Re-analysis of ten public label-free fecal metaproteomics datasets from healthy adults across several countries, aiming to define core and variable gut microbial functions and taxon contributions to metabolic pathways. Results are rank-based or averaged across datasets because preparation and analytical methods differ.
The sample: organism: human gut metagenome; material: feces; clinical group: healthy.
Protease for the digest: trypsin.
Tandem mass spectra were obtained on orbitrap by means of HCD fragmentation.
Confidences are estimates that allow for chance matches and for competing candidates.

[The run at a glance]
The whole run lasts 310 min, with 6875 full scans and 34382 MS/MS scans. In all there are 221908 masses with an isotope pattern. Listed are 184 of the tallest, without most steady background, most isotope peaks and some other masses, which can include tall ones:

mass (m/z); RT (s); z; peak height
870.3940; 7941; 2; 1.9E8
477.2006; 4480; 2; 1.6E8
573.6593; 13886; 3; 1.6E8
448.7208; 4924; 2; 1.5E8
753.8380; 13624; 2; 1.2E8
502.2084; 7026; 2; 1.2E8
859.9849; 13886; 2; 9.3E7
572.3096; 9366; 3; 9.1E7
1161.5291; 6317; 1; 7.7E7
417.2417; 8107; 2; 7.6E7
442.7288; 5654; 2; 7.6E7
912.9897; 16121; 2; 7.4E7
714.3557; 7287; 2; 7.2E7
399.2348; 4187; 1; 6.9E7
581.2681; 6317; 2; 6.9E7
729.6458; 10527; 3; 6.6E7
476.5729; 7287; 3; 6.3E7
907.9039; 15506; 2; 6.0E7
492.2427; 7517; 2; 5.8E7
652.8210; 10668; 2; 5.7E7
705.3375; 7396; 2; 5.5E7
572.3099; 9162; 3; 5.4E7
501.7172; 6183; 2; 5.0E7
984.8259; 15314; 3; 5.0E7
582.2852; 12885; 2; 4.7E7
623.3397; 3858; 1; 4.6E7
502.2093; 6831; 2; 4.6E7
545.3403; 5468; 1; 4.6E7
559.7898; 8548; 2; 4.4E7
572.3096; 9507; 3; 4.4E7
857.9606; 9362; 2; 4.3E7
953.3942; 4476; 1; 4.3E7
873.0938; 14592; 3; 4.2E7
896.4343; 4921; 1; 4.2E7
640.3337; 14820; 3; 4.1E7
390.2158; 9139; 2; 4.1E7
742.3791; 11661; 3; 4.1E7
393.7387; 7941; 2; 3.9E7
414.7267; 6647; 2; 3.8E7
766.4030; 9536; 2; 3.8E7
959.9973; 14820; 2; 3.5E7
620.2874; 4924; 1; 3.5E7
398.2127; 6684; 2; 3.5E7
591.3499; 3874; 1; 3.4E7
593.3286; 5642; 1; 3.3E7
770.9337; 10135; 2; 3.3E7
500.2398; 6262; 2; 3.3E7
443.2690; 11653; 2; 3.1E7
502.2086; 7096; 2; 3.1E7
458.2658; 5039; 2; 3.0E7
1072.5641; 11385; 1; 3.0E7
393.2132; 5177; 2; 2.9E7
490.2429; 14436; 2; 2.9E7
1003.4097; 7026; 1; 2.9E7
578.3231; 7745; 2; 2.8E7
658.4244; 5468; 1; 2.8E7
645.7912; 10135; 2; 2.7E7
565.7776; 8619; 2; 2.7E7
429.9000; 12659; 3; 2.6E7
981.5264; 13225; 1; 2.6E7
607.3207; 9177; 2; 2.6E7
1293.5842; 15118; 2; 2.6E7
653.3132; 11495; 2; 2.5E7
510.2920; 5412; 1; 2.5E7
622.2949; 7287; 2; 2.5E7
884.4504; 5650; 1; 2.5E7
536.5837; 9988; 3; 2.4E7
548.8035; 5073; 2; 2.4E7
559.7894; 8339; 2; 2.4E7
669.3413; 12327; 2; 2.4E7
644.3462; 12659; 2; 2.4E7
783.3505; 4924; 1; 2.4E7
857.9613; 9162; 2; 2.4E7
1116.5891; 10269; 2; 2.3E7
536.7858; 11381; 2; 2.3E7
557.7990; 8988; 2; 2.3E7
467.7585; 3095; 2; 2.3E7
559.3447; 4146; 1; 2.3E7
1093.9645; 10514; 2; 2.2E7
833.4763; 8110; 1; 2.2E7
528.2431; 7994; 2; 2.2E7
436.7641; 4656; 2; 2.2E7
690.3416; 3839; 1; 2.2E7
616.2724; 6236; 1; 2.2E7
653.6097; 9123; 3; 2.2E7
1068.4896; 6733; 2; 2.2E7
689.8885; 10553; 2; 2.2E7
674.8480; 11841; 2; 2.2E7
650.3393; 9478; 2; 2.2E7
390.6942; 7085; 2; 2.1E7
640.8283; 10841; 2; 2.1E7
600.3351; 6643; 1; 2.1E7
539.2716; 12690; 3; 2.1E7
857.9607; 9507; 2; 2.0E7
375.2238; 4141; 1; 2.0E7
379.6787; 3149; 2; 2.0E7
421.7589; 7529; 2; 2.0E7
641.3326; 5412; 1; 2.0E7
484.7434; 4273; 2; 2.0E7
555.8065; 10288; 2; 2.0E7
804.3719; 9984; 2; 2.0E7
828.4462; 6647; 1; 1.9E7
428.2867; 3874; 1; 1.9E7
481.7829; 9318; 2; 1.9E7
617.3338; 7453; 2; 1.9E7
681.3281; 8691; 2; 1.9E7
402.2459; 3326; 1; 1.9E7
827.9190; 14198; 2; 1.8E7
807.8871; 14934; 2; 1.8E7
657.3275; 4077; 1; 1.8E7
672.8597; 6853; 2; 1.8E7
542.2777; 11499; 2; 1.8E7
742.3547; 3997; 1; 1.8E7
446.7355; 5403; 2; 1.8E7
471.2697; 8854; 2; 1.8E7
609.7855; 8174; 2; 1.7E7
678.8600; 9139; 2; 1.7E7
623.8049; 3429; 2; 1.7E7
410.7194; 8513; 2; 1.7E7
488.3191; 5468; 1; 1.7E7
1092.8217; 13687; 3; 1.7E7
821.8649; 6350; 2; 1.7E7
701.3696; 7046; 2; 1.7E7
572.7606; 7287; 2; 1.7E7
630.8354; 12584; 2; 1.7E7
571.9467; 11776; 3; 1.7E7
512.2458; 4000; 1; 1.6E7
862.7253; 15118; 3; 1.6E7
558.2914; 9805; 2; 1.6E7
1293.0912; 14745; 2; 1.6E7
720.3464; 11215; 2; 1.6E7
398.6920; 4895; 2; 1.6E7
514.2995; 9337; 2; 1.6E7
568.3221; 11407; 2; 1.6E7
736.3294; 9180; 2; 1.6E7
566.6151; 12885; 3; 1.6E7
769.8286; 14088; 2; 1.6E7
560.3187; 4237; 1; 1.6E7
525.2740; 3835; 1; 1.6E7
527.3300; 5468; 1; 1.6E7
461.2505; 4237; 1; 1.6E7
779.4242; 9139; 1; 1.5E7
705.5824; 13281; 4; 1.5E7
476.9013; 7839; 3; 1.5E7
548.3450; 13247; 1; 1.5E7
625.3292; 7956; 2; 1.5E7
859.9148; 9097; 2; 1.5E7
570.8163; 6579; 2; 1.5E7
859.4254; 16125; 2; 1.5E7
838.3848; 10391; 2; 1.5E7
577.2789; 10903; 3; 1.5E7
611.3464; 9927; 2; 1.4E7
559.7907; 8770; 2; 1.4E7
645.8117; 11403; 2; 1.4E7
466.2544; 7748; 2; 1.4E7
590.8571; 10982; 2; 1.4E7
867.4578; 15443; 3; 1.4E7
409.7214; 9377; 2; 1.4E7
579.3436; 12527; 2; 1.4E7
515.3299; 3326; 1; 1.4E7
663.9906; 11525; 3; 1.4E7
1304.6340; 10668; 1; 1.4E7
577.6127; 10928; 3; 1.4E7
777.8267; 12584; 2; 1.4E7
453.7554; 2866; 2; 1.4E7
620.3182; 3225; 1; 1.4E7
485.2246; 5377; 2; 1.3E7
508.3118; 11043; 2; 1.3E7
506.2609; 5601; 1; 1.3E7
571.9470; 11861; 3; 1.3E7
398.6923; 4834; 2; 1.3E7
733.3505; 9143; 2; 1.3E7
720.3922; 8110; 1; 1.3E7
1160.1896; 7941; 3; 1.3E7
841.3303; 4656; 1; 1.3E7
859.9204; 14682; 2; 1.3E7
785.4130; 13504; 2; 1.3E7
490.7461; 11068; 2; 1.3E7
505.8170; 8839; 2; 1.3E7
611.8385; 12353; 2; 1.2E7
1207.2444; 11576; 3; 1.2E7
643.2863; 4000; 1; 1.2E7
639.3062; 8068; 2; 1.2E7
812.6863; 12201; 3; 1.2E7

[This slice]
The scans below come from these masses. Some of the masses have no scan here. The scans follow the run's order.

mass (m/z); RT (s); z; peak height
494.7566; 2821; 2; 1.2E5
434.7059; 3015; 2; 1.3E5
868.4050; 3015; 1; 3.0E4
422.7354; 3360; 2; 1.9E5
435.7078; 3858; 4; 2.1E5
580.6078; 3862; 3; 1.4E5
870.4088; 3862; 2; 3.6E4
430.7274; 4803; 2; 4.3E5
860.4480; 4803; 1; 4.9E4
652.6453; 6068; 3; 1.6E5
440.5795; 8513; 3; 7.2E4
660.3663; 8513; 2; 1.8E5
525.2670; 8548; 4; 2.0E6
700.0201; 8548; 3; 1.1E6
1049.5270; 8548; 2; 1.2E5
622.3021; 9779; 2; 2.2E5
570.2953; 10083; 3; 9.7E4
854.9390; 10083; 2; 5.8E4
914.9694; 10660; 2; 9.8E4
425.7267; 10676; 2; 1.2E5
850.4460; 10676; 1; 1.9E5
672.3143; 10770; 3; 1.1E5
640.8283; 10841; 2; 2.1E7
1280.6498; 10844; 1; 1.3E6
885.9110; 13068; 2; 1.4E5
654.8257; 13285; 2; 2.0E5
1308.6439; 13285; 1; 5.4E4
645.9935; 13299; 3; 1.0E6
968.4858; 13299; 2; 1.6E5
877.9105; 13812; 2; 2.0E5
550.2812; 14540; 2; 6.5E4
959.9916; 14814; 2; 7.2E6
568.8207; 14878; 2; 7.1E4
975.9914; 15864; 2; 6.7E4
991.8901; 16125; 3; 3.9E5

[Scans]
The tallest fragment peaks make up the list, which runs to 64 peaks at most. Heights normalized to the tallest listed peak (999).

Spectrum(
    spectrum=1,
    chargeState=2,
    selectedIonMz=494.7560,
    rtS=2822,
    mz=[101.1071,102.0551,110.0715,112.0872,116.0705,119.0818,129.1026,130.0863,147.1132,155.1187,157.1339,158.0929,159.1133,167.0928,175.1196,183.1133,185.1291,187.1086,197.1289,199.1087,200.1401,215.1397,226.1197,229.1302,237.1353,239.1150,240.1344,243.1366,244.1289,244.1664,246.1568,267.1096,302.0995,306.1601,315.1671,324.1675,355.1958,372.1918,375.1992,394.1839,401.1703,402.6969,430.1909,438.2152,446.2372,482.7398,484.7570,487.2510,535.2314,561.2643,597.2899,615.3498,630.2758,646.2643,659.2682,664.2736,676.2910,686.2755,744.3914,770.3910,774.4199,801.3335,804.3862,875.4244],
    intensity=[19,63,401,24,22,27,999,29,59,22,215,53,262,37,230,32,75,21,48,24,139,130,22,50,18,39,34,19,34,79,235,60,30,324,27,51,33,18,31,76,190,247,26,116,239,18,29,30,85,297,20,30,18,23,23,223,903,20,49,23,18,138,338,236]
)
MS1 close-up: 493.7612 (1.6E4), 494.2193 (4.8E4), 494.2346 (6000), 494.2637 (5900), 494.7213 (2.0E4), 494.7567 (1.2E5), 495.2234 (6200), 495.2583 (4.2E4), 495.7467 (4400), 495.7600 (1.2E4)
What each peak is: y1 = 175.12 | y2 = 246.16 | y3 = 375.20 | y4 = 446.24 | y5 = 561.26 | y6 = 676.29 | y7 = 804.39 | y7++ = 402.70 | y8 = 875.42 | y8++ = 438.22 | b2 = 185.13 | y1-NH3 = 158.09 | y2-NH3 = 229.13 | y6-NH3 = 659.27 | y7-NH3++ = 394.18 | b6-NH3 = 597.29 | a2 = 157.13 | internal AK = 200.14 | internal KD = 244.13 | internal DDA = 302.10 | internal AKD = 315.17 | imm(K) = 101.11 | imm(E) = 102.06 | imm(R-NH3) = 112.09
Sequences that fit:
- LAKDDAEAR (high)

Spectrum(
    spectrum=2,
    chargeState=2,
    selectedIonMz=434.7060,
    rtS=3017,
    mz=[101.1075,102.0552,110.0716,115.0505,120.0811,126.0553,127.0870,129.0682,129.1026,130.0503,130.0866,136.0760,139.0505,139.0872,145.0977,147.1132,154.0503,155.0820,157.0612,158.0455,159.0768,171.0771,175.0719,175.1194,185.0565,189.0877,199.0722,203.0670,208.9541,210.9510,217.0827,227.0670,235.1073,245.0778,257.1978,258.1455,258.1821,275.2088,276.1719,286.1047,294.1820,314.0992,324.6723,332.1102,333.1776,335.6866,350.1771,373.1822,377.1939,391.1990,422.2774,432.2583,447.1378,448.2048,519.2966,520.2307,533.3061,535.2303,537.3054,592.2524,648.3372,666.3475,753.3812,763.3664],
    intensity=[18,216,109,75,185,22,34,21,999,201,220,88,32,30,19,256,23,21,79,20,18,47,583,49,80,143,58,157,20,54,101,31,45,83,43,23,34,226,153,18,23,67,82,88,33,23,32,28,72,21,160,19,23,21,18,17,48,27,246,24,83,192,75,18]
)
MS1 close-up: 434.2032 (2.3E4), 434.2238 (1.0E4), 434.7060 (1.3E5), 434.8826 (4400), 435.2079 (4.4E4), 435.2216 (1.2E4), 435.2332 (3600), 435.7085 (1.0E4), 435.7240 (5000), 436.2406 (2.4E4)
What each peak is: y1 = 147.11 | y2 = 275.21 | y3 = 422.28 | y4 = 537.31 | y5 = 666.35 | y6 = 753.38 | y6++ = 377.19 | b2 = 203.07 | b3 = 332.11 | b4 = 447.14 | y1-H2O = 129.10 | y1-NH3 = 130.09 | y2-H2O = 257.20 | y2-NH3 = 258.18 | y4-H2O = 519.30 | y5-H2O = 648.34 | y5-H2O++ = 324.67 | b2-H2O = 185.06 | b3-H2O = 314.10 | a2 = 175.07 | internal SE-CO = 189.09 | internal SE-H2O = 199.07 | internal SE = 217.08 | internal ED-H2O = 227.07 | internal ED = 245.08 | internal FK = 276.17 | internal DFK = 391.20 | imm(K) = 101.11 | imm(E) = 102.06 | imm(F) = 120.08
Sequences that fit:
- DSEDFKK (high)

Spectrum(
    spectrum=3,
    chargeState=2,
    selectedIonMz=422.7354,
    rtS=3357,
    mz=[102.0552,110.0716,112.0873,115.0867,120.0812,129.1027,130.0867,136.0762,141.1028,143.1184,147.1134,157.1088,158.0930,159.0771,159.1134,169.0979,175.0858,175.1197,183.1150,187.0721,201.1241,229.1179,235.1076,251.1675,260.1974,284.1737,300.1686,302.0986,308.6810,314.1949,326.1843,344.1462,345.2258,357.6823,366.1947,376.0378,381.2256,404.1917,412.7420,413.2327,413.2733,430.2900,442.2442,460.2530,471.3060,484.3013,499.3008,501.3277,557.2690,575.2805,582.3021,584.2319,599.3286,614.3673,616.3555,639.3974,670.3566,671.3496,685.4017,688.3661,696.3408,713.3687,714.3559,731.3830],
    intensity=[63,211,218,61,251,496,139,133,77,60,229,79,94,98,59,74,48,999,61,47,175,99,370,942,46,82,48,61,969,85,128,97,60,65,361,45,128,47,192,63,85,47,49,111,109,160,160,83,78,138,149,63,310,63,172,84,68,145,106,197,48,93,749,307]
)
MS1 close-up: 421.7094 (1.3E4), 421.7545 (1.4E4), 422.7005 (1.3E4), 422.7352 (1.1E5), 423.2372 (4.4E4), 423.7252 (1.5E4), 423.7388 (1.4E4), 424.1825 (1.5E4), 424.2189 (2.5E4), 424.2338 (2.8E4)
What each peak is: y1 = 175.12 | y3 = 430.29 | y4 = 501.33 | y4++ = 251.17 | y5 = 616.36 | y5++ = 308.68 | y6 = 731.38 | y6++ = 366.19 | b2 = 229.12 | b3 = 344.15 | b6 = 670.36 | y1-H2O = 157.11 | y1-NH3 = 158.09 | y2-NH3 = 314.19 | y4-NH3 = 484.30 | y5-NH3 = 599.33 | y5-NH3++ = 300.17 | y6-H2O = 713.37 | y6-NH3 = 714.36 | y6-NH3++ = 357.68 | a2 = 201.12 | internal DA-CO = 159.08 | internal DA = 187.07 | internal DDA = 302.10 | internal DAVR = 442.24 | imm(R-NH3) = 112.09
Sequences that fit:
- IDDAVRR (fairly high)
- LDDRAVR (very low)

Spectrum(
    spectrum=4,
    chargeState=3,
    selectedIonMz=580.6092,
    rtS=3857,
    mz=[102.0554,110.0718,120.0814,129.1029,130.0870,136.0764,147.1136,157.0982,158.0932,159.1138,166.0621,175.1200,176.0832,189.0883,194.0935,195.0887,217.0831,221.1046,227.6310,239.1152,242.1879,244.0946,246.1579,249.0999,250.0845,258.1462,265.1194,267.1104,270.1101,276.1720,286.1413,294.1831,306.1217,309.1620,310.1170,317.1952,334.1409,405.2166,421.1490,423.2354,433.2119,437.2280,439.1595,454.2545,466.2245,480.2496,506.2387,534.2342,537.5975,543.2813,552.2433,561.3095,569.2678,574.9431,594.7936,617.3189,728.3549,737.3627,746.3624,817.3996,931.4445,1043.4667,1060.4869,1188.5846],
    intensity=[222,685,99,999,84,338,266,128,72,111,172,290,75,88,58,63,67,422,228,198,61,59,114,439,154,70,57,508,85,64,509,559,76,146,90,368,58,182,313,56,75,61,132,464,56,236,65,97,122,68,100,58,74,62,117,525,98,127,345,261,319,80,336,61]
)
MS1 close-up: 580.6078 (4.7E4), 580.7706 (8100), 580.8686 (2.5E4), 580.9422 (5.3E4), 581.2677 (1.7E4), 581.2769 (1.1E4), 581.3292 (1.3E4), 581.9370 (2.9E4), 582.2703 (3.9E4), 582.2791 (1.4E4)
What each peak is: y1 = 175.12 | y2 = 246.16 | y3 = 317.20 | y4 = 454.25 | y4++ = 227.63 | y5 = 617.32 | y5++ = 309.16 | y6 = 746.36 | y7 = 817.40 | y8 = 931.44 | y8++ = 466.22 | y9 = 1060.49 | y10 = 1188.58 | y10++ = 594.79 | y13++ = 737.36 | y14+++ = 537.60 | b2 = 267.11 | b4 = 439.16 | b5 = 552.24 | y1-NH3 = 158.09 | y4-NH3 = 437.23 | y6-H2O = 728.35 | y9-NH3 = 1043.47 | b2-H2O = 249.10 | b3-H2O = 306.12 | b4-H2O = 421.15 | b5-H2O = 534.23 | a1 = 102.06 | a2 = 239.12 | internal HG = 195.09 | internal LK = 242.19 | internal EN = 244.09 | internal KE = 258.15 | internal GDL = 286.14 | internal HGD = 310.12 | imm(H) = 110.07 | imm(Y) = 136.08
Sequences that fit:
- EHGDLKENAEYHAAR (high)

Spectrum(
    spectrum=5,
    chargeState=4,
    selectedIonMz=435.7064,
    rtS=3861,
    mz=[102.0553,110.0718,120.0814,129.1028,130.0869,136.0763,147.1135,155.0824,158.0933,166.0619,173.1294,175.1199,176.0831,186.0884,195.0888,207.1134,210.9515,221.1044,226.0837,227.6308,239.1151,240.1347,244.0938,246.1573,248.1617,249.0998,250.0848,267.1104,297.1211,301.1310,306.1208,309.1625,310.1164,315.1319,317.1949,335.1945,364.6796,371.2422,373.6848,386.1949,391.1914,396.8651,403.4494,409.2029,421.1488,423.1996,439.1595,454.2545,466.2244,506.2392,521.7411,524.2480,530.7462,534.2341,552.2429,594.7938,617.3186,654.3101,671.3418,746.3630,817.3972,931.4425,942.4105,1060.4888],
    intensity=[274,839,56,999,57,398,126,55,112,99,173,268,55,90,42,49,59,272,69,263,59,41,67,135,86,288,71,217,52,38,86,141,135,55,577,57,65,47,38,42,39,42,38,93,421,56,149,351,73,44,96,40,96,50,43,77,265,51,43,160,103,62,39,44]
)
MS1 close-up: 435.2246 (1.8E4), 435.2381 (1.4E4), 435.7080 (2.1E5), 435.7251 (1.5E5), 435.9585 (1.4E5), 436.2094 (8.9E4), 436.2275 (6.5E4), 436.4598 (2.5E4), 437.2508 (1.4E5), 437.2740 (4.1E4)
Same neutral mass as scan 4, in a different charge state and at about the same time. The peaks in common include that scan's y5, y5++, y6, y7, y8, y8++, y9 and y10++.
What each peak is: y1 = 175.12 | y2 = 246.16 | y3 = 317.19 | y4 = 454.25 | y4++ = 227.63 | y5 = 617.32 | y5++ = 309.16 | y6 = 746.36 | y6++ = 373.68 | y7 = 817.40 | y7++ = 409.20 | y8 = 931.44 | y8++ = 466.22 | y9 = 1060.49 | y9++ = 530.75 | y10++ = 594.79 | y10+++ = 396.87 | y14++++ = 403.45 | b2 = 267.11 | b4 = 439.16 | b5 = 552.24 | y1-NH3 = 158.09 | y6-H2O++ = 364.68 | y9-H2O++ = 521.74 | b2-H2O = 249.10 | b3-H2O = 306.12 | b4-H2O = 421.15 | b5-H2O = 534.23 | a1 = 102.06 | a2 = 239.12 | a5 = 524.25 | internal NA = 186.09 | internal HG = 195.09 | internal EN-H2O = 226.08 | internal EN = 244.09 | internal ENA-H2O = 297.12 | internal YH = 301.13 | internal HGD = 310.12 | internal ENA = 315.13 | internal HGDL = 423.20 | imm(H) = 110.07 | imm(Y) = 136.08
Sequences that fit:
- EHGDLKENAEYHAAR (high)

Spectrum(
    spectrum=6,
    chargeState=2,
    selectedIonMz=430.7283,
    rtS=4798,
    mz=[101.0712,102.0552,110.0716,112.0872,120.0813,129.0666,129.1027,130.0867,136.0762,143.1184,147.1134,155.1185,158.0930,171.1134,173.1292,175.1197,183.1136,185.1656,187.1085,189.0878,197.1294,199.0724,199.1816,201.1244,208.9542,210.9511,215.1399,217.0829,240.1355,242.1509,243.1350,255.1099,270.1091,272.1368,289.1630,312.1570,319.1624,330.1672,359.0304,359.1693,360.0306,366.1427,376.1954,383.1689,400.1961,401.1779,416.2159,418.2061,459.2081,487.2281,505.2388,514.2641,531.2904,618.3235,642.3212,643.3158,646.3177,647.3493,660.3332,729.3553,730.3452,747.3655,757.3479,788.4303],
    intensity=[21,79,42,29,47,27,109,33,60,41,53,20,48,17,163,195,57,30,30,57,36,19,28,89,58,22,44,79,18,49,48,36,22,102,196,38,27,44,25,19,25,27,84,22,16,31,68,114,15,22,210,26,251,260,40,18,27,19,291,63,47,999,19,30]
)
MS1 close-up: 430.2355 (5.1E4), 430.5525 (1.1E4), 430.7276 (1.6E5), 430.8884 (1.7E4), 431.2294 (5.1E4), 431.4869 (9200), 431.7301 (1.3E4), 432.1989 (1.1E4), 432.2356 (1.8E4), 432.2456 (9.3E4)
What each peak is: y1 = 175.12 | y2 = 289.16 | y3 = 418.21 | y4 = 531.29 | y5 = 660.33 | y6 = 747.37 | b2 = 201.12 | b3 = 330.17 | y1-NH3 = 158.09 | y2-NH3 = 272.14 | y3-H2O = 400.20 | y3-NH3 = 401.18 | y4-NH3 = 514.26 | y5-H2O = 642.32 | y6-H2O = 729.36 | y6-NH3 = 730.35 | b2-H2O = 183.11 | b3-H2O = 312.16 | a2 = 173.13 | internal SE-CO = 189.09 | internal SE-H2O = 199.07 | internal EL-CO = 215.14 | internal SE = 217.08 | internal EL = 243.14 | internal SELE = 459.21 | imm(E) = 102.06 | imm(R-NH3) = 112.09
Sequences that fit:
- ISELENR (fairly high)

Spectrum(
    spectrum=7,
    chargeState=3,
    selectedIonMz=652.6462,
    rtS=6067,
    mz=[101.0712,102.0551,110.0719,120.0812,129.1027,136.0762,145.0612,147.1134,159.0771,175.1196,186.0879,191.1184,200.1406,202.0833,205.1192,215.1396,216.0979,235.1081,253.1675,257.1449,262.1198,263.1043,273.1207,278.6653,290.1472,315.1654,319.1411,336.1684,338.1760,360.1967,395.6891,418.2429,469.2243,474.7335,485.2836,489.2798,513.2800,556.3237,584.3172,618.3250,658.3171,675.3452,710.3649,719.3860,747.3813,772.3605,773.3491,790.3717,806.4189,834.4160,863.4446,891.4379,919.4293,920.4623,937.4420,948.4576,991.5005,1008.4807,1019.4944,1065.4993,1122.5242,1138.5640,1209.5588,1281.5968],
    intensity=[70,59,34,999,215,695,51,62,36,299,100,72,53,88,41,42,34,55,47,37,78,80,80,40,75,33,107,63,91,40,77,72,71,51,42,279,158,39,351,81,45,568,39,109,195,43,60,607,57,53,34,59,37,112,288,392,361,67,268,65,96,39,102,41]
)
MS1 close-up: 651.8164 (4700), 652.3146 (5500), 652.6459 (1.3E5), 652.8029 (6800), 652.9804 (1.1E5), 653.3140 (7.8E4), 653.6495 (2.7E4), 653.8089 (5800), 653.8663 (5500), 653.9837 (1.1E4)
What each peak is: nothing assigned
Sequences that fit: no confident match

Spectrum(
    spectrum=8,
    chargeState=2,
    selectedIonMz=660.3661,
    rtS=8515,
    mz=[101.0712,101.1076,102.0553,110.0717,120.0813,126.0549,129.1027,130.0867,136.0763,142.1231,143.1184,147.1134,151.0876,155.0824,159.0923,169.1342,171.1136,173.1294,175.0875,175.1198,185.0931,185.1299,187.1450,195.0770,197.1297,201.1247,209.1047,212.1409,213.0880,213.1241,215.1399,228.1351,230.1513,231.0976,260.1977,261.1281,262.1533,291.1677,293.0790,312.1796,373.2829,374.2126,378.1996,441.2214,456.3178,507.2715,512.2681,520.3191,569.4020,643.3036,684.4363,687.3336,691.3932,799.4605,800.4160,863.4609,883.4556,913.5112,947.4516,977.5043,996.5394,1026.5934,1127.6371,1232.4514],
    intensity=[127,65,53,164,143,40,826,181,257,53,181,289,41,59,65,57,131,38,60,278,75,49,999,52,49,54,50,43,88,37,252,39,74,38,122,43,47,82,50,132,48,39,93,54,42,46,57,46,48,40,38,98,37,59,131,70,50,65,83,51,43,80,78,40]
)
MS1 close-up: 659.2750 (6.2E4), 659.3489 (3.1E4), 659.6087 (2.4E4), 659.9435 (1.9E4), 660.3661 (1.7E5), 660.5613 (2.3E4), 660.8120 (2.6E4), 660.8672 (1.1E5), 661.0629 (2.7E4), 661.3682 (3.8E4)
What each peak is: y1 = 147.11 | y2 = 260.20 | y3 = 373.28 | y4 = 520.32 | y7 = 863.46 | y8 = 977.50 | b2 = 230.15 | b6 = 687.33 | b7 = 800.42 | b8 = 947.45 | y1-H2O = 129.10 | y1-NH3 = 130.09 | y4-CH4SO = 456.32 | y5-CH4SO = 569.40 | y6-CH4SO = 684.44 | y7-CH4SO = 799.46 | y9-CH4SO = 1026.59 | y10-CH4SO = 1127.64 | b2-H2O = 212.14 | b2-NH3 = 213.12 | b8-CH4SO = 883.46 | b9-CH4SO = 996.54 | a1 = 101.11
Sequences that fit:
- KTLNN(+0.98)DIM(+15.99)LIK (fairly high)

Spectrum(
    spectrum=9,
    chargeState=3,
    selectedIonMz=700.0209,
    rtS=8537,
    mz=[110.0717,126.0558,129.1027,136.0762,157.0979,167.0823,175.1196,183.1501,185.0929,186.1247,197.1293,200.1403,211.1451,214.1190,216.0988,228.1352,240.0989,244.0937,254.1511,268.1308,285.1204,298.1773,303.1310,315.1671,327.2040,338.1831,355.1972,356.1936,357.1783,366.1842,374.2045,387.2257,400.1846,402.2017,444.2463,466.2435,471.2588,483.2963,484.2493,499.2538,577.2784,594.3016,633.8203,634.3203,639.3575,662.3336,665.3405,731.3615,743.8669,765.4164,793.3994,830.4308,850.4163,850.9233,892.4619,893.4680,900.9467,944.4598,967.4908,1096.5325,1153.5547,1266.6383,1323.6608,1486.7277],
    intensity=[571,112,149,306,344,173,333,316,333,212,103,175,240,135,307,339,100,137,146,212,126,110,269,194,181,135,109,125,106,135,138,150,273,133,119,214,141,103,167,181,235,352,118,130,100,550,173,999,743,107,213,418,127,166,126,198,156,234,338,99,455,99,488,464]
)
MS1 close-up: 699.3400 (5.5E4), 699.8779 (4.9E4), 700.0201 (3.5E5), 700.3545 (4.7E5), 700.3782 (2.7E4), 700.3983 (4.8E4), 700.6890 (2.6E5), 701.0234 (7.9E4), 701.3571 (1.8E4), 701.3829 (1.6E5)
What each peak is: y1 = 175.12 | y2 = 338.18 | y3 = 466.24 | y4 = 594.30 | y5 = 731.36 | y5++ = 366.18 | y6 = 830.43 | y7 = 967.49 | y7++ = 484.25 | y8 = 1096.53 | y9 = 1153.55 | y9++ = 577.28 | y10 = 1266.64 | y10++ = 633.82 | y11 = 1323.66 | y11++ = 662.33 | y12 = 1486.73 | y12++ = 743.87 | y13++ = 793.40 | y14++ = 850.42 | y15++ = 900.95 | y16++ = 944.46 | b2 = 211.15 | b3 = 298.18 | a2 = 183.15 | internal PS-CO = 157.10 | internal PS-H2O = 167.08 | internal PS = 185.09 | internal NV-CO = 186.12 | internal NV = 214.12 | internal TN = 216.10 | internal GLG = 228.14 | internal STN-H2O = 285.12 | internal STN = 303.13 | internal TNV = 315.17 | internal GLGE = 357.18 | internal PSTN = 400.18 | internal STNV = 402.20 | internal PSTNV = 499.25 | imm(H) = 110.07 | imm(Y) = 136.08 | y10++ 13C = 634.32 | y14++ 13C = 850.92
Sequences that fit:
- LPSTNVYGLGEHVHQQYR (high)

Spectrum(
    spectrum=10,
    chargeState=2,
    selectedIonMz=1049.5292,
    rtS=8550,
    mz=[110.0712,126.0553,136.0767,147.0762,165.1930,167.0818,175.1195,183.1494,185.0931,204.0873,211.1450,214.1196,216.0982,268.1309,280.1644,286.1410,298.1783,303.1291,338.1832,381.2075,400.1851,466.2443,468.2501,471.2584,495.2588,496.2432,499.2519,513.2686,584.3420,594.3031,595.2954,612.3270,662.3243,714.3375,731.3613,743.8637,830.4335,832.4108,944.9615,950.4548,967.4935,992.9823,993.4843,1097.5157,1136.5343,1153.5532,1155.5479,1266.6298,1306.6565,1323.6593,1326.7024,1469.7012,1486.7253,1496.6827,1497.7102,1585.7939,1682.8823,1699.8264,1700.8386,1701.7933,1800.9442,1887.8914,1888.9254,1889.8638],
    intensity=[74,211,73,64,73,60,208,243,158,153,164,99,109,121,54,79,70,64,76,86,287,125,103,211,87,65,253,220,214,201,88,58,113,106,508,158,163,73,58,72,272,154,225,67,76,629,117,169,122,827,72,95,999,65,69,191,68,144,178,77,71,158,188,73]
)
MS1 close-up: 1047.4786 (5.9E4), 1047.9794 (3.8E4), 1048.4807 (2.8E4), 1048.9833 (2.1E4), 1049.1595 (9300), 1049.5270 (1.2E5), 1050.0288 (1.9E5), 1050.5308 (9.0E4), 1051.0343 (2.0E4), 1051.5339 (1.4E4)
The same neutral mass as scan 9, in a different charge state and at about the same time. Shared peaks include that scan's y6, y7, y9, y10, y11, y11++, y12 and y12++.
What each peak is: y1 = 175.12 | y2 = 338.18 | y3 = 466.24 | y4 = 594.30 | y5 = 731.36 | y6 = 830.43 | y7 = 967.49 | y9 = 1153.55 | y10 = 1266.63 | y11 = 1323.66 | y11++ = 662.32 | y12 = 1486.73 | y12++ = 743.86 | y13 = 1585.79 | y14 = 1699.83 | y16 = 1887.89 | y17++ = 992.98 | b2 = 211.15 | b3 = 298.18 | b5 = 513.27 | b6 = 612.33 | b8 = 832.41 | y5-NH3 = 714.34 | y7-NH3 = 950.45 | y9-NH3 = 1136.53 | y12-NH3 = 1469.70 | b3-H2O = 280.16 | b4-H2O = 381.21 | b5-H2O = 495.26 | b5-NH3 = 496.24 | a2 = 183.15 | a6 = 584.34 | internal PS-H2O = 167.08 | internal PS = 185.09 | internal NV = 214.12 | internal TN = 216.10 | internal PST-H2O = 268.13 | internal PST = 286.14 | internal STN = 303.13 | internal PSTN = 400.19 | internal PSTNV = 499.25 | imm(H) = 110.07 | imm(Y) = 136.08 | y17++ 13C = 993.48 | y14 13C = 1700.84
Sequences that fit:
- LPSTNVYGLGEHVHQQYR (high)

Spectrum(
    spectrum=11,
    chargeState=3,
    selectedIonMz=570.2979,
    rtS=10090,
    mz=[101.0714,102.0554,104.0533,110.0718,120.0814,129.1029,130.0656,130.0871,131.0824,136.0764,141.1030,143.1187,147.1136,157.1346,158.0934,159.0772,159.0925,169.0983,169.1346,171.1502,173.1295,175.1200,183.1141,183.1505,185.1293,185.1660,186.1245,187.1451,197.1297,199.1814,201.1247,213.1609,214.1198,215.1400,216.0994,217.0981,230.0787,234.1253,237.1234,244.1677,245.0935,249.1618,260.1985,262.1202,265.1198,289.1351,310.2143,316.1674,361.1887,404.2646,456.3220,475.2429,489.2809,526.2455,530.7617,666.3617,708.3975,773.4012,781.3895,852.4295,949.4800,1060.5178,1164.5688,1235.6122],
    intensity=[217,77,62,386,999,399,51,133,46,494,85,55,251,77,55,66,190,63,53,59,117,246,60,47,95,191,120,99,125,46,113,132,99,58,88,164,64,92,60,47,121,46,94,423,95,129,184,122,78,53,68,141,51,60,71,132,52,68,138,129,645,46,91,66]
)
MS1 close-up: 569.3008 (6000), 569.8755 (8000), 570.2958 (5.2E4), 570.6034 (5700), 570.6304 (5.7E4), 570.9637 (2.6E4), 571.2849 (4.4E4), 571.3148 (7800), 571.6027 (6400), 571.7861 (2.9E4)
What each peak is: y1 = 147.11 | y3 = 404.26 | y5 = 666.36 | y6 = 781.39 | y7 = 852.43 | y8 = 949.48 | y8++ = 475.24 | y10 = 1164.57 | y11 = 1235.61 | b2 = 262.12 | b3 = 361.19 | y1-H2O = 129.10 | y1-NH3 = 130.09 | y9-NH3 = 1060.52 | y9-NH3++ = 530.76 | b2-NH3 = 245.09 | a2 = 234.13 | internal AS-CO = 131.08 | internal PA-CO = 141.10 | internal LA-CO = 157.13 | internal AS = 159.08 | internal PA = 169.10 | internal LA = 185.13 | internal VL-CO = 185.17 | internal NV-CO = 186.12 | internal VL = 213.16 | internal NV = 214.12 | internal SQ = 216.10 | imm(Q) = 101.07 | imm(F) = 120.08
Sequences that fit:
- FNVLASQPADFDRTK (high)

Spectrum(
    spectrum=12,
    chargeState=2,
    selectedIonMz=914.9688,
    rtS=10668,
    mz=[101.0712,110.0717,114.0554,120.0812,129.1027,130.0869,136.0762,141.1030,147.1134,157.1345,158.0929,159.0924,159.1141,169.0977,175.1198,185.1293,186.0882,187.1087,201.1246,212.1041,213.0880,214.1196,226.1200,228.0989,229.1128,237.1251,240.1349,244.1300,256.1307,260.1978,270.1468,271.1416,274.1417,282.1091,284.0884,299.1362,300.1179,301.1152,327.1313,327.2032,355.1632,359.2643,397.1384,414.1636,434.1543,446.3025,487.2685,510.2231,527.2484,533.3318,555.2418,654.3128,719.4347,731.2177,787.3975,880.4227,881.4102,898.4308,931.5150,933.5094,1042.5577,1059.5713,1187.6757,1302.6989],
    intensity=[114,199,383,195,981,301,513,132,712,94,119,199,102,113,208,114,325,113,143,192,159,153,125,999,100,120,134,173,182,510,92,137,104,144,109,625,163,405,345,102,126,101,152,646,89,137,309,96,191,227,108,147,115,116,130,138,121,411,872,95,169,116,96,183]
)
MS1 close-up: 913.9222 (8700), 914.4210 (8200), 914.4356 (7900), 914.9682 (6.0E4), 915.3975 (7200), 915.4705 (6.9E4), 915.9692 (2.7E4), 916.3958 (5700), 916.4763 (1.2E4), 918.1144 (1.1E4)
What each peak is: y1 = 147.11 | y2 = 260.20 | y3 = 359.26 | y4 = 446.30 | y5 = 533.33 | y7 = 719.43 | y9 = 931.52 | y10 = 1059.57 | y11 = 1187.68 | y12 = 1302.70 | b1 = 114.06 | b2 = 228.10 | b3 = 299.14 | b4 = 414.16 | b5 = 527.25 | b8 = 898.43 | y1-H2O = 129.10 | y1-NH3 = 130.09 | b3-NH3 = 282.11 | b4-NH3 = 397.14 | b5-NH3 = 510.22 | b8-H2O = 880.42 | b8-NH3 = 881.41 | a3 = 271.14 | internal NA-CO = 158.09 | internal SV-CO = 159.11 | internal SV-H2O = 169.10 | internal NA = 186.09 | internal SV = 187.11 | internal PD = 213.09 | internal QP = 226.12 | internal DK = 244.13 | internal SVS-H2O = 256.13 | internal SVS = 274.14 | internal PDS = 300.12 | internal NAD = 301.12 | imm(Q) = 101.07
Sequences that fit:
- (+42.01)-ANADLDKQPDSVSSVLK (high)

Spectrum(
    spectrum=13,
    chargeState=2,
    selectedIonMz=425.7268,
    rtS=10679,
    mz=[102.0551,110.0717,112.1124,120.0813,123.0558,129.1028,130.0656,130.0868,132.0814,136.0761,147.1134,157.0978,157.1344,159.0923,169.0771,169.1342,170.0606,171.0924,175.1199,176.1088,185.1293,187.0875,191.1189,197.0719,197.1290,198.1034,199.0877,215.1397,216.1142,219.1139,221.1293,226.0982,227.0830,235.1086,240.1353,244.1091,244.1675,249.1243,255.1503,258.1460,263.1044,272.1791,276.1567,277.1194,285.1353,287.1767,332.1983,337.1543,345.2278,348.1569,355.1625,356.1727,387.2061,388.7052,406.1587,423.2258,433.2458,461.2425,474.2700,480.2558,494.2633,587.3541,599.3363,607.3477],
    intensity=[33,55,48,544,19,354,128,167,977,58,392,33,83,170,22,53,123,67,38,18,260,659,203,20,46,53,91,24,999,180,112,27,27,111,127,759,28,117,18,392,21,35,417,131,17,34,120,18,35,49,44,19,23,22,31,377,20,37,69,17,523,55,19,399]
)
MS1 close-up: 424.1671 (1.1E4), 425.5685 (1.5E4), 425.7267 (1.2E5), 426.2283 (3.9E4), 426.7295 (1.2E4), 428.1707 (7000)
What each peak is: y1 = 147.11 | y2 = 276.16 | y3 = 423.23 | y4 = 494.26 | y5 = 607.35 | b2 = 244.11 | y1-H2O = 129.10 | y1-NH3 = 130.09 | y2-H2O = 258.15 | y6-NH3++ = 388.71 | b2-H2O = 226.10 | a2 = 216.11 | internal IA-CO = 157.13 | internal IA = 185.13 | internal AF-CO = 191.12 | internal AF = 219.11 | internal FE-CO = 249.12 | internal FE = 277.12 | internal IAF = 332.20 | internal AFE = 348.16 | internal IAFE = 461.24 | imm(E) = 102.06 | imm(F) = 120.08 | imm(W) = 159.09
Sequences that fit:
- GWIAFEK (high)

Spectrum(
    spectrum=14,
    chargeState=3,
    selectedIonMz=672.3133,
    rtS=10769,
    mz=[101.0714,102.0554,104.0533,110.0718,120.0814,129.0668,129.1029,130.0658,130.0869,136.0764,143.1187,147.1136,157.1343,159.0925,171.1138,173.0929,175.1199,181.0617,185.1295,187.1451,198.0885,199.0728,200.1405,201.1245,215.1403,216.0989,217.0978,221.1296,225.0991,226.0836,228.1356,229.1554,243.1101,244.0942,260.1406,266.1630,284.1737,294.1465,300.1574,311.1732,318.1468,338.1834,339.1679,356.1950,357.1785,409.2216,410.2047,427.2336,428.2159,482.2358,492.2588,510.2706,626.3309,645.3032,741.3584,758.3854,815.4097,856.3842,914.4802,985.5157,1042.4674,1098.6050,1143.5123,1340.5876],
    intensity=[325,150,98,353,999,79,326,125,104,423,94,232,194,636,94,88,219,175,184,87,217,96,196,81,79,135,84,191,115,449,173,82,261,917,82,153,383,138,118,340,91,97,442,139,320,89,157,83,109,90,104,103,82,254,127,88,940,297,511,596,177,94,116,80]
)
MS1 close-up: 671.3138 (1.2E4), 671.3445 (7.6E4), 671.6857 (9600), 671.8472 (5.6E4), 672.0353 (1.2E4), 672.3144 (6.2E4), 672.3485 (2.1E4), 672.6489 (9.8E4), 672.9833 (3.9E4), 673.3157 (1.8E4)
What each peak is: nothing assigned
Sequences that fit: unidentified

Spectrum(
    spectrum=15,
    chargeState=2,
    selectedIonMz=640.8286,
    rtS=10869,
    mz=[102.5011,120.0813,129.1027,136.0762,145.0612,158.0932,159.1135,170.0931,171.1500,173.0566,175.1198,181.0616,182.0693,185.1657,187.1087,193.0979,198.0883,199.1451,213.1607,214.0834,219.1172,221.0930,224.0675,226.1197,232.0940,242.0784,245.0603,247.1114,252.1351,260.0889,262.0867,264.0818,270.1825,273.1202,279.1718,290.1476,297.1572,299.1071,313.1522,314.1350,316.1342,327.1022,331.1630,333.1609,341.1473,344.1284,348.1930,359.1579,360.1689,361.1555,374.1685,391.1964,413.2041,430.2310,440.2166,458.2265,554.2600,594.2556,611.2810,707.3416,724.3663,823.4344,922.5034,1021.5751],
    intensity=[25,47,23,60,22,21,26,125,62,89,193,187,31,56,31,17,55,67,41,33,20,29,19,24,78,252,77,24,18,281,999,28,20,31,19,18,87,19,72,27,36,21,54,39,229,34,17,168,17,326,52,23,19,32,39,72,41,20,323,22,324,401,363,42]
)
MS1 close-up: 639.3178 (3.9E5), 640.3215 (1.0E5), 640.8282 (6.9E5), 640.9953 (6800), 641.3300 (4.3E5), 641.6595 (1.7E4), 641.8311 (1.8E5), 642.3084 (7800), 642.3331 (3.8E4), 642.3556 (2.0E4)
What each peak is: y1 = 175.12 | y2 = 290.15 | y3 = 391.20 | y4 = 554.26 | y5 = 611.28 | y6 = 724.37 | y7 = 823.43 | y8 = 922.50 | y9 = 1021.58 | b2 = 173.06 | b3 = 260.09 | b4 = 359.16 | b5 = 458.23 | y1-NH3 = 158.09 | y2-NH3 = 273.12 | y3-NH3 = 374.17 | y5-NH3 = 594.26 | y6-NH3 = 707.34 | b3-H2O = 242.08 | b4-H2O = 341.15 | b5-H2O = 440.22 | a2 = 145.06 | a3 = 232.09 | a4 = 331.16 | a5 = 430.23 | internal SV-CO = 159.11 | internal VV-CO = 171.15 | internal VL-CO = 185.17 | internal SV = 187.11 | internal GY-CO = 193.10 | internal VV = 199.15 | internal VL = 213.16 | internal GY = 221.09 | internal VLG = 270.18 | imm(Y) = 136.08
Sequences that fit:
- DGSVVVLGYTDR (high)

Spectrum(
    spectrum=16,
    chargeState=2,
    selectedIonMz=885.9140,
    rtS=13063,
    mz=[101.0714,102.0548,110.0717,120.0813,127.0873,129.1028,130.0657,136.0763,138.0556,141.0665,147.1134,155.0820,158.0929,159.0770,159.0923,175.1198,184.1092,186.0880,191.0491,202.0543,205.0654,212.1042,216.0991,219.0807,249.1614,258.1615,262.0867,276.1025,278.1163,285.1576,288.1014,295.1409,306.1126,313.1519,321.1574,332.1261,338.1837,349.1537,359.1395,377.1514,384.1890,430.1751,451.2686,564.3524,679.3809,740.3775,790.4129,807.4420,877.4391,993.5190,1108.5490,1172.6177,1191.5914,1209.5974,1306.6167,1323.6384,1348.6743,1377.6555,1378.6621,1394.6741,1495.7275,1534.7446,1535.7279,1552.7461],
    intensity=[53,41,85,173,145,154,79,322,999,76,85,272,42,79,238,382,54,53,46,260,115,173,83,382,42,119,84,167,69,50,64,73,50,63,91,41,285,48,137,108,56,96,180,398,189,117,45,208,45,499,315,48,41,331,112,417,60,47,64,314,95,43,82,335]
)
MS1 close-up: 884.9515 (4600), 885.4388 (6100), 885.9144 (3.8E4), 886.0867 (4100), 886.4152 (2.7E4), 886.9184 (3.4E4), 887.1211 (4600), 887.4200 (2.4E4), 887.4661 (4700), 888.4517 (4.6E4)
What each peak is: y1 = 175.12 | y2 = 338.18 | y3 = 451.27 | y4 = 564.35 | y5 = 679.38 | y6 = 807.44 | y7 = 993.52 | y8 = 1108.55 | y9 = 1209.60 | y10 = 1323.64 | y11 = 1394.67 | y12 = 1495.73 | y13 = 1552.75 | b2 = 219.08 | b3 = 276.10 | b4 = 377.15 | y1-NH3 = 158.09 | y2-NH3 = 321.16 | y6-NH3 = 790.41 | y9-H2O = 1191.59 | y10-NH3 = 1306.62 | y11-NH3 = 1377.66 | y13-H2O = 1534.74 | y13-NH3 = 1535.73 | b2-CH4SO = 155.08 | b3-CH4SO = 212.10 | b4-CH4SO = 313.15 | b4-H2O = 359.14 | b5-CH4SO = 384.19 | b5-H2O = 430.18 | a4 = 349.15 | internal GT-H2O = 141.07 | internal GT = 159.08 | internal AN = 186.09 | internal M(+15.99)G = 205.07 | internal NT = 216.10 | internal M(+15.99)GT-H2O = 288.10 | internal M(+15.99)GT = 306.11 | imm(Q) = 101.07 | imm(Y) = 136.08 | imm(W) = 159.09 | y11-NH3 13C = 1378.66
Sequences that fit:
- AM(+15.99)GTANTDWQDLIYR (high)

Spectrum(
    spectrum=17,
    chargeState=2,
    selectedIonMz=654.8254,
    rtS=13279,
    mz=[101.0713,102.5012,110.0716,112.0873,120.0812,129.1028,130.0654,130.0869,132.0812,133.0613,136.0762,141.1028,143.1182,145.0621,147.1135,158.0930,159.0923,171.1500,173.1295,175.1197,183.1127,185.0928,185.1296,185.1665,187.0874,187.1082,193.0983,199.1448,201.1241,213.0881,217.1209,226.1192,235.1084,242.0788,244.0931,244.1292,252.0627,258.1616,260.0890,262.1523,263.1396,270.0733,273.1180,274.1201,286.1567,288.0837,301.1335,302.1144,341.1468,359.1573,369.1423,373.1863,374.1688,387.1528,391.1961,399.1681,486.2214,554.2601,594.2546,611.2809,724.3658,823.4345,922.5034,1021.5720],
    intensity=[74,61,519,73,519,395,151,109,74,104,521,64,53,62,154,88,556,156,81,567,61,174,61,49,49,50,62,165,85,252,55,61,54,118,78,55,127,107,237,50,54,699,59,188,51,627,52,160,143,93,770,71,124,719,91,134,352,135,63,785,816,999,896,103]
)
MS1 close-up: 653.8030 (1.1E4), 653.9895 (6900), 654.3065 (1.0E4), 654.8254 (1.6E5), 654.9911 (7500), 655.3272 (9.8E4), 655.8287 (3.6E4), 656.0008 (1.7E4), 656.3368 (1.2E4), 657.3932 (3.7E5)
Against scan 15, this peptide measures about 27.99 Da heavier. The peaks in common include scan 15's y1, y3, y4, y5, y6, y7, y8 and y9. Shifted by that mass: that scan's b3 to 288.08, b4 to 387.15, b5 to 486.22.
What each peak is: y1 = 175.12 | y3 = 391.20 | y4 = 554.26 | y5 = 611.28 | y6 = 724.37 | y7 = 823.43 | y8 = 922.50 | y9 = 1021.57 | b3 = 288.08 | b4 = 387.15 | b5 = 486.22 | y1-NH3 = 158.09 | y2-NH3 = 273.12 | y3-H2O = 373.19 | y3-NH3 = 374.17 | y5-NH3 = 594.25 | b3-H2O = 270.07 | b4-H2O = 369.14 | a3 = 260.09 | a4 = 359.16 | internal GS = 145.06 | internal VV-CO = 171.15 | internal SV = 187.11 | internal VV = 199.14 | internal GSV-H2O = 226.12 | internal GSV = 244.13 | imm(R-NH3) = 112.09 | imm(Y) = 136.08
Sequences that fit:
- (+27.99)-DGSVVVLGYTDR (fairly high)
- DGS(+27.99)VVVLGYTDR (very low)

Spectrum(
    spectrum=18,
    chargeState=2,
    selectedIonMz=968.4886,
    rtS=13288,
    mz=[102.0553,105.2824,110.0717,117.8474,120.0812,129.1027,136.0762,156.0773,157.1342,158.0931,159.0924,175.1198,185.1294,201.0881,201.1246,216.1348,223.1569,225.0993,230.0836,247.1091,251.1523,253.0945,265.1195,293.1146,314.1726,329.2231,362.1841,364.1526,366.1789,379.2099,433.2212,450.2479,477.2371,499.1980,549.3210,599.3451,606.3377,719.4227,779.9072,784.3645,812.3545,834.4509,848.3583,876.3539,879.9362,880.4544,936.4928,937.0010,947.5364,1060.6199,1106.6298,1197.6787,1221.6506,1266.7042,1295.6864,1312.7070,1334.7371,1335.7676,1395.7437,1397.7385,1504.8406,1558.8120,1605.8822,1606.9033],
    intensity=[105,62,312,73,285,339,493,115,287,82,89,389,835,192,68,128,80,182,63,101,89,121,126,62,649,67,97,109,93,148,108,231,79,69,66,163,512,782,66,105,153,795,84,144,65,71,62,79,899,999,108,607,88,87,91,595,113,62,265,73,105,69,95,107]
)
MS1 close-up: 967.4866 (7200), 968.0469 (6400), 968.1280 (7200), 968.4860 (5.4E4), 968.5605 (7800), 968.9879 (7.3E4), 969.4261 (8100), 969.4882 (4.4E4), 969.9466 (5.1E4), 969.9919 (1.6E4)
What each peak is: y1 = 175.12 | y3 = 379.21 | y4 = 450.25 | y5 = 549.32 | y6 = 606.34 | y7 = 719.42 | y8 = 834.45 | y9 = 947.54 | y10 = 1060.62 | y11 = 1197.68 | y11++ = 599.35 | y12 = 1312.71 | b2 = 185.13 | b3 = 314.17 | b4 = 477.24 | b7 = 876.35 | y1-NH3 = 158.09 | y3-NH3 = 362.18 | y4-NH3 = 433.22 | y12-NH3 = 1295.69 | y13-CH4SO = 1395.74 | y14-CH4SO = 1558.81 | a2 = 157.13 | prec-CH4SO++ = 936.49 | internal AE = 201.09 | internal HL-CO = 223.16 | internal N(+0.98)H-CO = 225.10 | internal HL = 251.15 | internal N(+0.98)H = 253.09 | internal EY-CO = 265.12 | internal EY = 293.11 | internal AEY = 364.15 | internal N(+0.98)HL = 366.18 | imm(E) = 102.06 | imm(H) = 110.07 | imm(F) = 120.08 | imm(Y) = 136.08 | prec-CH4SO++ 13C = 937.00
Sequences that fit:
- IAEYM(+15.99)N(+0.98)HLIDIGVAGFR (high)

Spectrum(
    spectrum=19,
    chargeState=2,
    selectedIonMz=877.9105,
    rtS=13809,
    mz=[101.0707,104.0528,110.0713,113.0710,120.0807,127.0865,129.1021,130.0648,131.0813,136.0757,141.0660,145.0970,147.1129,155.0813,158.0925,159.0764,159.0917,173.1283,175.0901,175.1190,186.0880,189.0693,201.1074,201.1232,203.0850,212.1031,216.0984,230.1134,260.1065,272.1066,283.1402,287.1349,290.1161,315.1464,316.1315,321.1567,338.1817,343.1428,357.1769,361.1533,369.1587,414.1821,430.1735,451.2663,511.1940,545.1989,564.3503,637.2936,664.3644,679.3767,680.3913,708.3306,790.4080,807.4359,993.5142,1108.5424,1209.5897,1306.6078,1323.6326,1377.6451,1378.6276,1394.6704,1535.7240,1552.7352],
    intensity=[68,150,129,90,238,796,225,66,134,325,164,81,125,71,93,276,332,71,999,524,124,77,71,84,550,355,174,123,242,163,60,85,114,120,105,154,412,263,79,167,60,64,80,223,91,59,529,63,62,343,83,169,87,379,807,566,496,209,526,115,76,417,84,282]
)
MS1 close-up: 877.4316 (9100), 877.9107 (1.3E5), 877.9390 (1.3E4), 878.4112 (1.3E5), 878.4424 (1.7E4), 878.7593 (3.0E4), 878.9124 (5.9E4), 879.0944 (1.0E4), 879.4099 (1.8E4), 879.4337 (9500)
Compared with scan 16, the neutral mass is about 16.01 Da lighter. The peaks in common include scan 16's y5, y6, y7, y8, y9, y10, y11 and y13. Moved by the same mass: that scan's b4 to 361.15.
What each peak is: y1 = 175.12 | y2 = 338.18 | y3 = 451.27 | y4 = 564.35 | y5 = 679.38 | y6 = 807.44 | y7 = 993.51 | y8 = 1108.54 | y9 = 1209.59 | y10 = 1323.63 | y11 = 1394.67 | y13 = 1552.74 | b2 = 203.09 | b3 = 260.11 | b4 = 361.15 | y1-NH3 = 158.09 | y2-NH3 = 321.16 | y6-NH3 = 790.41 | y10-NH3 = 1306.61 | y11-NH3 = 1377.65 | y13-NH3 = 1535.72 | b4-H2O = 343.14 | b5-H2O = 414.18 | a2 = 175.09 | internal GT-CO = 131.08 | internal GT-H2O = 141.07 | internal GT = 159.08 | internal AN = 186.09 | internal MG = 189.07 | internal GTA-H2O = 212.10 | internal NT = 216.10 | internal GTA = 230.11 | internal MGT-H2O = 272.11 | internal TAN = 287.13 | internal MGT = 290.12 | internal WQ = 315.15 | internal QDL = 357.18 | internal DWQ = 430.17 | internal DWQD = 545.20 | imm(Q) = 101.07 | imm(M) = 104.05 | imm(Y) = 136.08 | imm(W) = 159.09
Sequences that fit:
- AMGTANTDWQDLIYR (high)

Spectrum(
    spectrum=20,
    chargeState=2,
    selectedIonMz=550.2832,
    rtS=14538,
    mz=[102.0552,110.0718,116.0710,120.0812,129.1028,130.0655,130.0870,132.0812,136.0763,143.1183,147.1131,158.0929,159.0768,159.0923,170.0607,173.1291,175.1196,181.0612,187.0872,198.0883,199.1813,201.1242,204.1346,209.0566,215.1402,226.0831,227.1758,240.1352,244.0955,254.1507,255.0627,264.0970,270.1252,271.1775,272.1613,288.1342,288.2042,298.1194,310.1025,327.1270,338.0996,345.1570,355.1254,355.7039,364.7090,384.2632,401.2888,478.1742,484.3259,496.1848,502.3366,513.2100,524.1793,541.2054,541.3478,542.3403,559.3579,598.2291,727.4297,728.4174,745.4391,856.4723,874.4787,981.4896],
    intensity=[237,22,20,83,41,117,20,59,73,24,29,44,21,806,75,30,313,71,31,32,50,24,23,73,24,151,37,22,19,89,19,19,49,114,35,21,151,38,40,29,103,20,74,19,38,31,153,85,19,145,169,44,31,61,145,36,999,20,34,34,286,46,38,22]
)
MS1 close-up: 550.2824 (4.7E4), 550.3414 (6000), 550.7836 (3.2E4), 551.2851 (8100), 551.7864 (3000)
What each peak is: y1 = 175.12 | y2 = 288.20 | y3 = 401.29 | y4 = 502.34 | y5 = 559.36 | y6 = 745.44 | y7 = 874.48 | b2 = 226.08 | b3 = 355.13 | b4 = 541.21 | b5 = 598.23 | y1-NH3 = 158.09 | y2-NH3 = 271.18 | y3-NH3 = 384.26 | y4-H2O = 484.33 | y5-H2O = 541.35 | y6-H2O = 727.43 | y6-NH3 = 728.42 | y6-NH3++ = 364.71 | y7-H2O = 856.47 | b2-NH3 = 209.06 | b3-NH3 = 338.10 | b4-NH3 = 524.18 | a2 = 198.09 | a4 = 513.21 | internal GT = 159.08 | internal LL-CO = 199.18 | internal TL = 215.14 | internal LL = 227.18 | internal NE = 244.10 | internal GTL-H2O = 254.15 | internal GTL = 272.16 | internal WGT = 345.16 | imm(E) = 102.06 | imm(W) = 159.09
Sequences that fit:
- (-17.03)-QNEWGTLLR (high)

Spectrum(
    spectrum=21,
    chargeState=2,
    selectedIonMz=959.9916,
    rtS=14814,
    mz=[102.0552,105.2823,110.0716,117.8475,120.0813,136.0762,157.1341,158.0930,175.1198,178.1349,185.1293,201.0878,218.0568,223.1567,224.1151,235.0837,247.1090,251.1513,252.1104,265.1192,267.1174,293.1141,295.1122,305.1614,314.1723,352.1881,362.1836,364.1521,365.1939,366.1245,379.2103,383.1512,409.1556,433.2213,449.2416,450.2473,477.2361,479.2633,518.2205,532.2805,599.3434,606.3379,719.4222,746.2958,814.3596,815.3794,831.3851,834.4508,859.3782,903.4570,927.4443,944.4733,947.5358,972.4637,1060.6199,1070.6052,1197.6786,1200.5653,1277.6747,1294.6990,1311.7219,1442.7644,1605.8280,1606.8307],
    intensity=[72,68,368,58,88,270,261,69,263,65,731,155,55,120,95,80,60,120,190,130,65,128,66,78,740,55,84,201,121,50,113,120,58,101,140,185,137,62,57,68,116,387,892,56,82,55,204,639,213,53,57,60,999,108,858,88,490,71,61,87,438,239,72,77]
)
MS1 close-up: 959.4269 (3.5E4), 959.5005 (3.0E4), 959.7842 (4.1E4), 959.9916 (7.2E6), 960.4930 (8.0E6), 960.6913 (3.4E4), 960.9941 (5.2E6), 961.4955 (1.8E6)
Relative to scan 18, this peptide measures about 16.99 Da lighter. Recurring here: that scan's y4, y6, y7, y8, y9, y10, y11 and y11++. Shifted by that mass: scan 18's b7 to 859.38.
What each peak is: y1 = 175.12 | y3 = 379.21 | y4 = 450.25 | y6 = 606.34 | y7 = 719.42 | y8 = 834.45 | y9 = 947.54 | y10 = 1060.62 | y11 = 1197.68 | y11++ = 599.34 | y12 = 1311.72 | y13 = 1442.76 | y14 = 1605.83 | y16++ = 903.46 | b2 = 185.13 | b3 = 314.17 | b4 = 477.24 | b7 = 859.38 | b8 = 972.46 | y1-NH3 = 158.09 | y2-NH3 = 305.16 | y3-NH3 = 362.18 | y4-NH3 = 433.22 | y12-NH3 = 1294.70 | a2 = 157.13 | a4 = 449.24 | a7 = 831.39 | a8 = 944.47 | internal AE = 201.09 | internal HL-CO = 223.16 | internal NH-CO = 224.12 | internal HL = 251.15 | internal NH = 252.11 | internal EY-CO = 265.12 | internal YM-CO = 267.12 | internal EY = 293.11 | internal YM = 295.11 | internal AEY = 364.15 | internal NHL = 365.19 | internal MNH = 383.15 | internal YMN = 409.16 | internal HLID = 479.26 | imm(E) = 102.06 | imm(H) = 110.07 | imm(F) = 120.08 | imm(Y) = 136.08 | y14 13C = 1606.83
Sequences that fit:
- IAEYMNHLIDIGVAGFR (high)

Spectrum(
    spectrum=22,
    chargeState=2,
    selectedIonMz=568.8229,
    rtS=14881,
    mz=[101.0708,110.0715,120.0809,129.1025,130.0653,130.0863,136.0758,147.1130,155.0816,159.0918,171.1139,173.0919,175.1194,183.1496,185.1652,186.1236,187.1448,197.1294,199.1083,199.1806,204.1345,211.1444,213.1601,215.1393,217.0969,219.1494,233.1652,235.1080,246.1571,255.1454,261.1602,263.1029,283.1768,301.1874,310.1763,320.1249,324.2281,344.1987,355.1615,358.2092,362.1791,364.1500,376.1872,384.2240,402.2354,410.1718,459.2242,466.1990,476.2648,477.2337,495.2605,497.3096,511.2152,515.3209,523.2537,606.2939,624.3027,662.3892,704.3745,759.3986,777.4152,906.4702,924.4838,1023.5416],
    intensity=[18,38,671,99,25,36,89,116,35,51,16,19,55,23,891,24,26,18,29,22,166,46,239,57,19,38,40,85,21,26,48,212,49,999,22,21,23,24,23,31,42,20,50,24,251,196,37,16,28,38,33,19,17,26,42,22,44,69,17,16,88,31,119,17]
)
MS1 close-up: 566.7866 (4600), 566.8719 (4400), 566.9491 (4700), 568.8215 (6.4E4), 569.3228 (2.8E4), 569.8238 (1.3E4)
What each peak is: y1 = 147.11 | y2 = 204.13 | y3 = 301.19 | y4 = 402.24 | y5 = 515.32 | y6 = 662.39 | y7 = 777.42 | y8 = 924.48 | b2 = 213.16 | y1-H2O = 129.10 | y1-NH3 = 130.09 | y2-H2O = 186.12 | y3-H2O = 283.18 | y4-H2O = 384.22 | y5-H2O = 497.31 | y7-H2O = 759.40 | y8-H2O = 906.47 | a2 = 185.17 | internal PG = 155.08 | internal TP-CO = 171.11 | internal LT-CO = 187.14 | internal LT-H2O = 197.13 | internal TP = 199.11 | internal LT = 215.14 | internal FL-CO = 233.17 | internal FD-CO = 235.11 | internal FL = 261.16 | internal FD = 263.10 | internal DFL = 376.19 | internal FDF = 410.17 | internal DFLT = 477.23 | internal FDFL = 523.25 | imm(F) = 120.08
Sequences that fit:
- LVFDFLTPGK (high)

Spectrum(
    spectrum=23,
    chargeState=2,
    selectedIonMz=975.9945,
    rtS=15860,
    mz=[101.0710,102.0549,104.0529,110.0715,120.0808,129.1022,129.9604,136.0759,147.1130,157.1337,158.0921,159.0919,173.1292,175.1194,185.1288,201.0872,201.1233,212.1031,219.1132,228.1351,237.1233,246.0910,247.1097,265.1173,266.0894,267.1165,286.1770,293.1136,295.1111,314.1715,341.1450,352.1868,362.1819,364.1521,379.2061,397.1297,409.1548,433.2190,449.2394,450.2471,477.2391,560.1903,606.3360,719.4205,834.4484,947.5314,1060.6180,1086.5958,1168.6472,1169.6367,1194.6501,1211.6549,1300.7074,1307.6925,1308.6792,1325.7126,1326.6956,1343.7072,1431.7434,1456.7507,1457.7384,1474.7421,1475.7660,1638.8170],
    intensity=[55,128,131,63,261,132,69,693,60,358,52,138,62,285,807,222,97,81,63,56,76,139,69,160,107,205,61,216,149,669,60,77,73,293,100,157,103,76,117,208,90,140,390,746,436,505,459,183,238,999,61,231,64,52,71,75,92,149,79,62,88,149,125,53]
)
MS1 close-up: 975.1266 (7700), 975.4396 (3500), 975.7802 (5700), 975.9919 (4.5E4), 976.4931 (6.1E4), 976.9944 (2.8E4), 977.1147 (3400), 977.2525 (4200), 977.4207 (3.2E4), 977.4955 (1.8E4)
Relative to scan 18, the neutral mass is about 15.01 Da heavier. Recurring here: scan 18's y1, y3, y4, y6, y7, y8, y9 and y10.
What each peak is: y1 = 175.12 | y3 = 379.21 | y4 = 450.25 | y6 = 606.34 | y7 = 719.42 | y8 = 834.45 | y9 = 947.53 | y10 = 1060.62 | y13 = 1474.74 | b2 = 185.13 | b3 = 314.17 | b4 = 477.24 | y1-NH3 = 158.09 | y3-NH3 = 362.18 | y4-NH3 = 433.22 | y13-H2O = 1456.75 | a2 = 157.13 | a3 = 286.18 | a4 = 449.24 | internal AE = 201.09 | internal GVA = 228.14 | internal EY-CO = 265.12 | internal EY = 293.11 | internal AEY = 364.15 | imm(E) = 102.05 | imm(M) = 104.05 | imm(H) = 110.07 | imm(F) = 120.08 | imm(Y) = 136.08
Sequences that fit:
- IAEYM(+15.99)NH(+15.99)LIDIGVAGFR (medium)

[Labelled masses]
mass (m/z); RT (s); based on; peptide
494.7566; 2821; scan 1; LAKDDAEAR
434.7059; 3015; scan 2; DSEDFKK
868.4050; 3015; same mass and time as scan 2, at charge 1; DSEDFKK
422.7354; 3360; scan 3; IDDAVRR
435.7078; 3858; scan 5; EHGDLKENAEYHAAR
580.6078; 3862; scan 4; EHGDLKENAEYHAAR
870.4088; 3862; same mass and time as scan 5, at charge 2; EHGDLKENAEYHAAR
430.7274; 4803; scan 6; ISELENR
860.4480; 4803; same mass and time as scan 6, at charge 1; ISELENR
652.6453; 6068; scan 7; unknown
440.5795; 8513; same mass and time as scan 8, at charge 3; KTLNN(+0.98)DIM(+15.99)LIK
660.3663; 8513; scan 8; KTLNN(+0.98)DIM(+15.99)LIK
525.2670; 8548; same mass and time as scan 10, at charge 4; LPSTNVYGLGEHVHQQYR
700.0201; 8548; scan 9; LPSTNVYGLGEHVHQQYR
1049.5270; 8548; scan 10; LPSTNVYGLGEHVHQQYR
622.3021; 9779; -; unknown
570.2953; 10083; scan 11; FNVLASQPADFDRTK
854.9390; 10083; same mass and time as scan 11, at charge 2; FNVLASQPADFDRTK
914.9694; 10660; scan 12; (+42.01)-ANADLDKQPDSVSSVLK
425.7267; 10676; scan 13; GWIAFEK
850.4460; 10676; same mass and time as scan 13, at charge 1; GWIAFEK
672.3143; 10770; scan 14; unknown
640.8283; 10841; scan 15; DGSVVVLGYTDR
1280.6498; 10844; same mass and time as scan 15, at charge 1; DGSVVVLGYTDR
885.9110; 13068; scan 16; AM(+15.99)GTANTDWQDLIYR
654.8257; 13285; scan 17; (+27.99)-DGSVVVLGYTDR (site uncertain)
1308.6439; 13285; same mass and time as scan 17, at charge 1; (+27.99)-DGSVVVLGYTDR (site uncertain)
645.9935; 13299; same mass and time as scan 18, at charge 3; IAEYM(+15.99)N(+0.98)HLIDIGVAGFR
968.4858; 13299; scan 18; IAEYM(+15.99)N(+0.98)HLIDIGVAGFR
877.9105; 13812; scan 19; AMGTANTDWQDLIYR
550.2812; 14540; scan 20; (-17.03)-QNEWGTLLR
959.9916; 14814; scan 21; IAEYMNHLIDIGVAGFR
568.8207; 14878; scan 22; LVFDFLTPGK
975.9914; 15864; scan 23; IAEYM(+15.99)NH(+15.99)LIDIGVAGFR (uncertain)
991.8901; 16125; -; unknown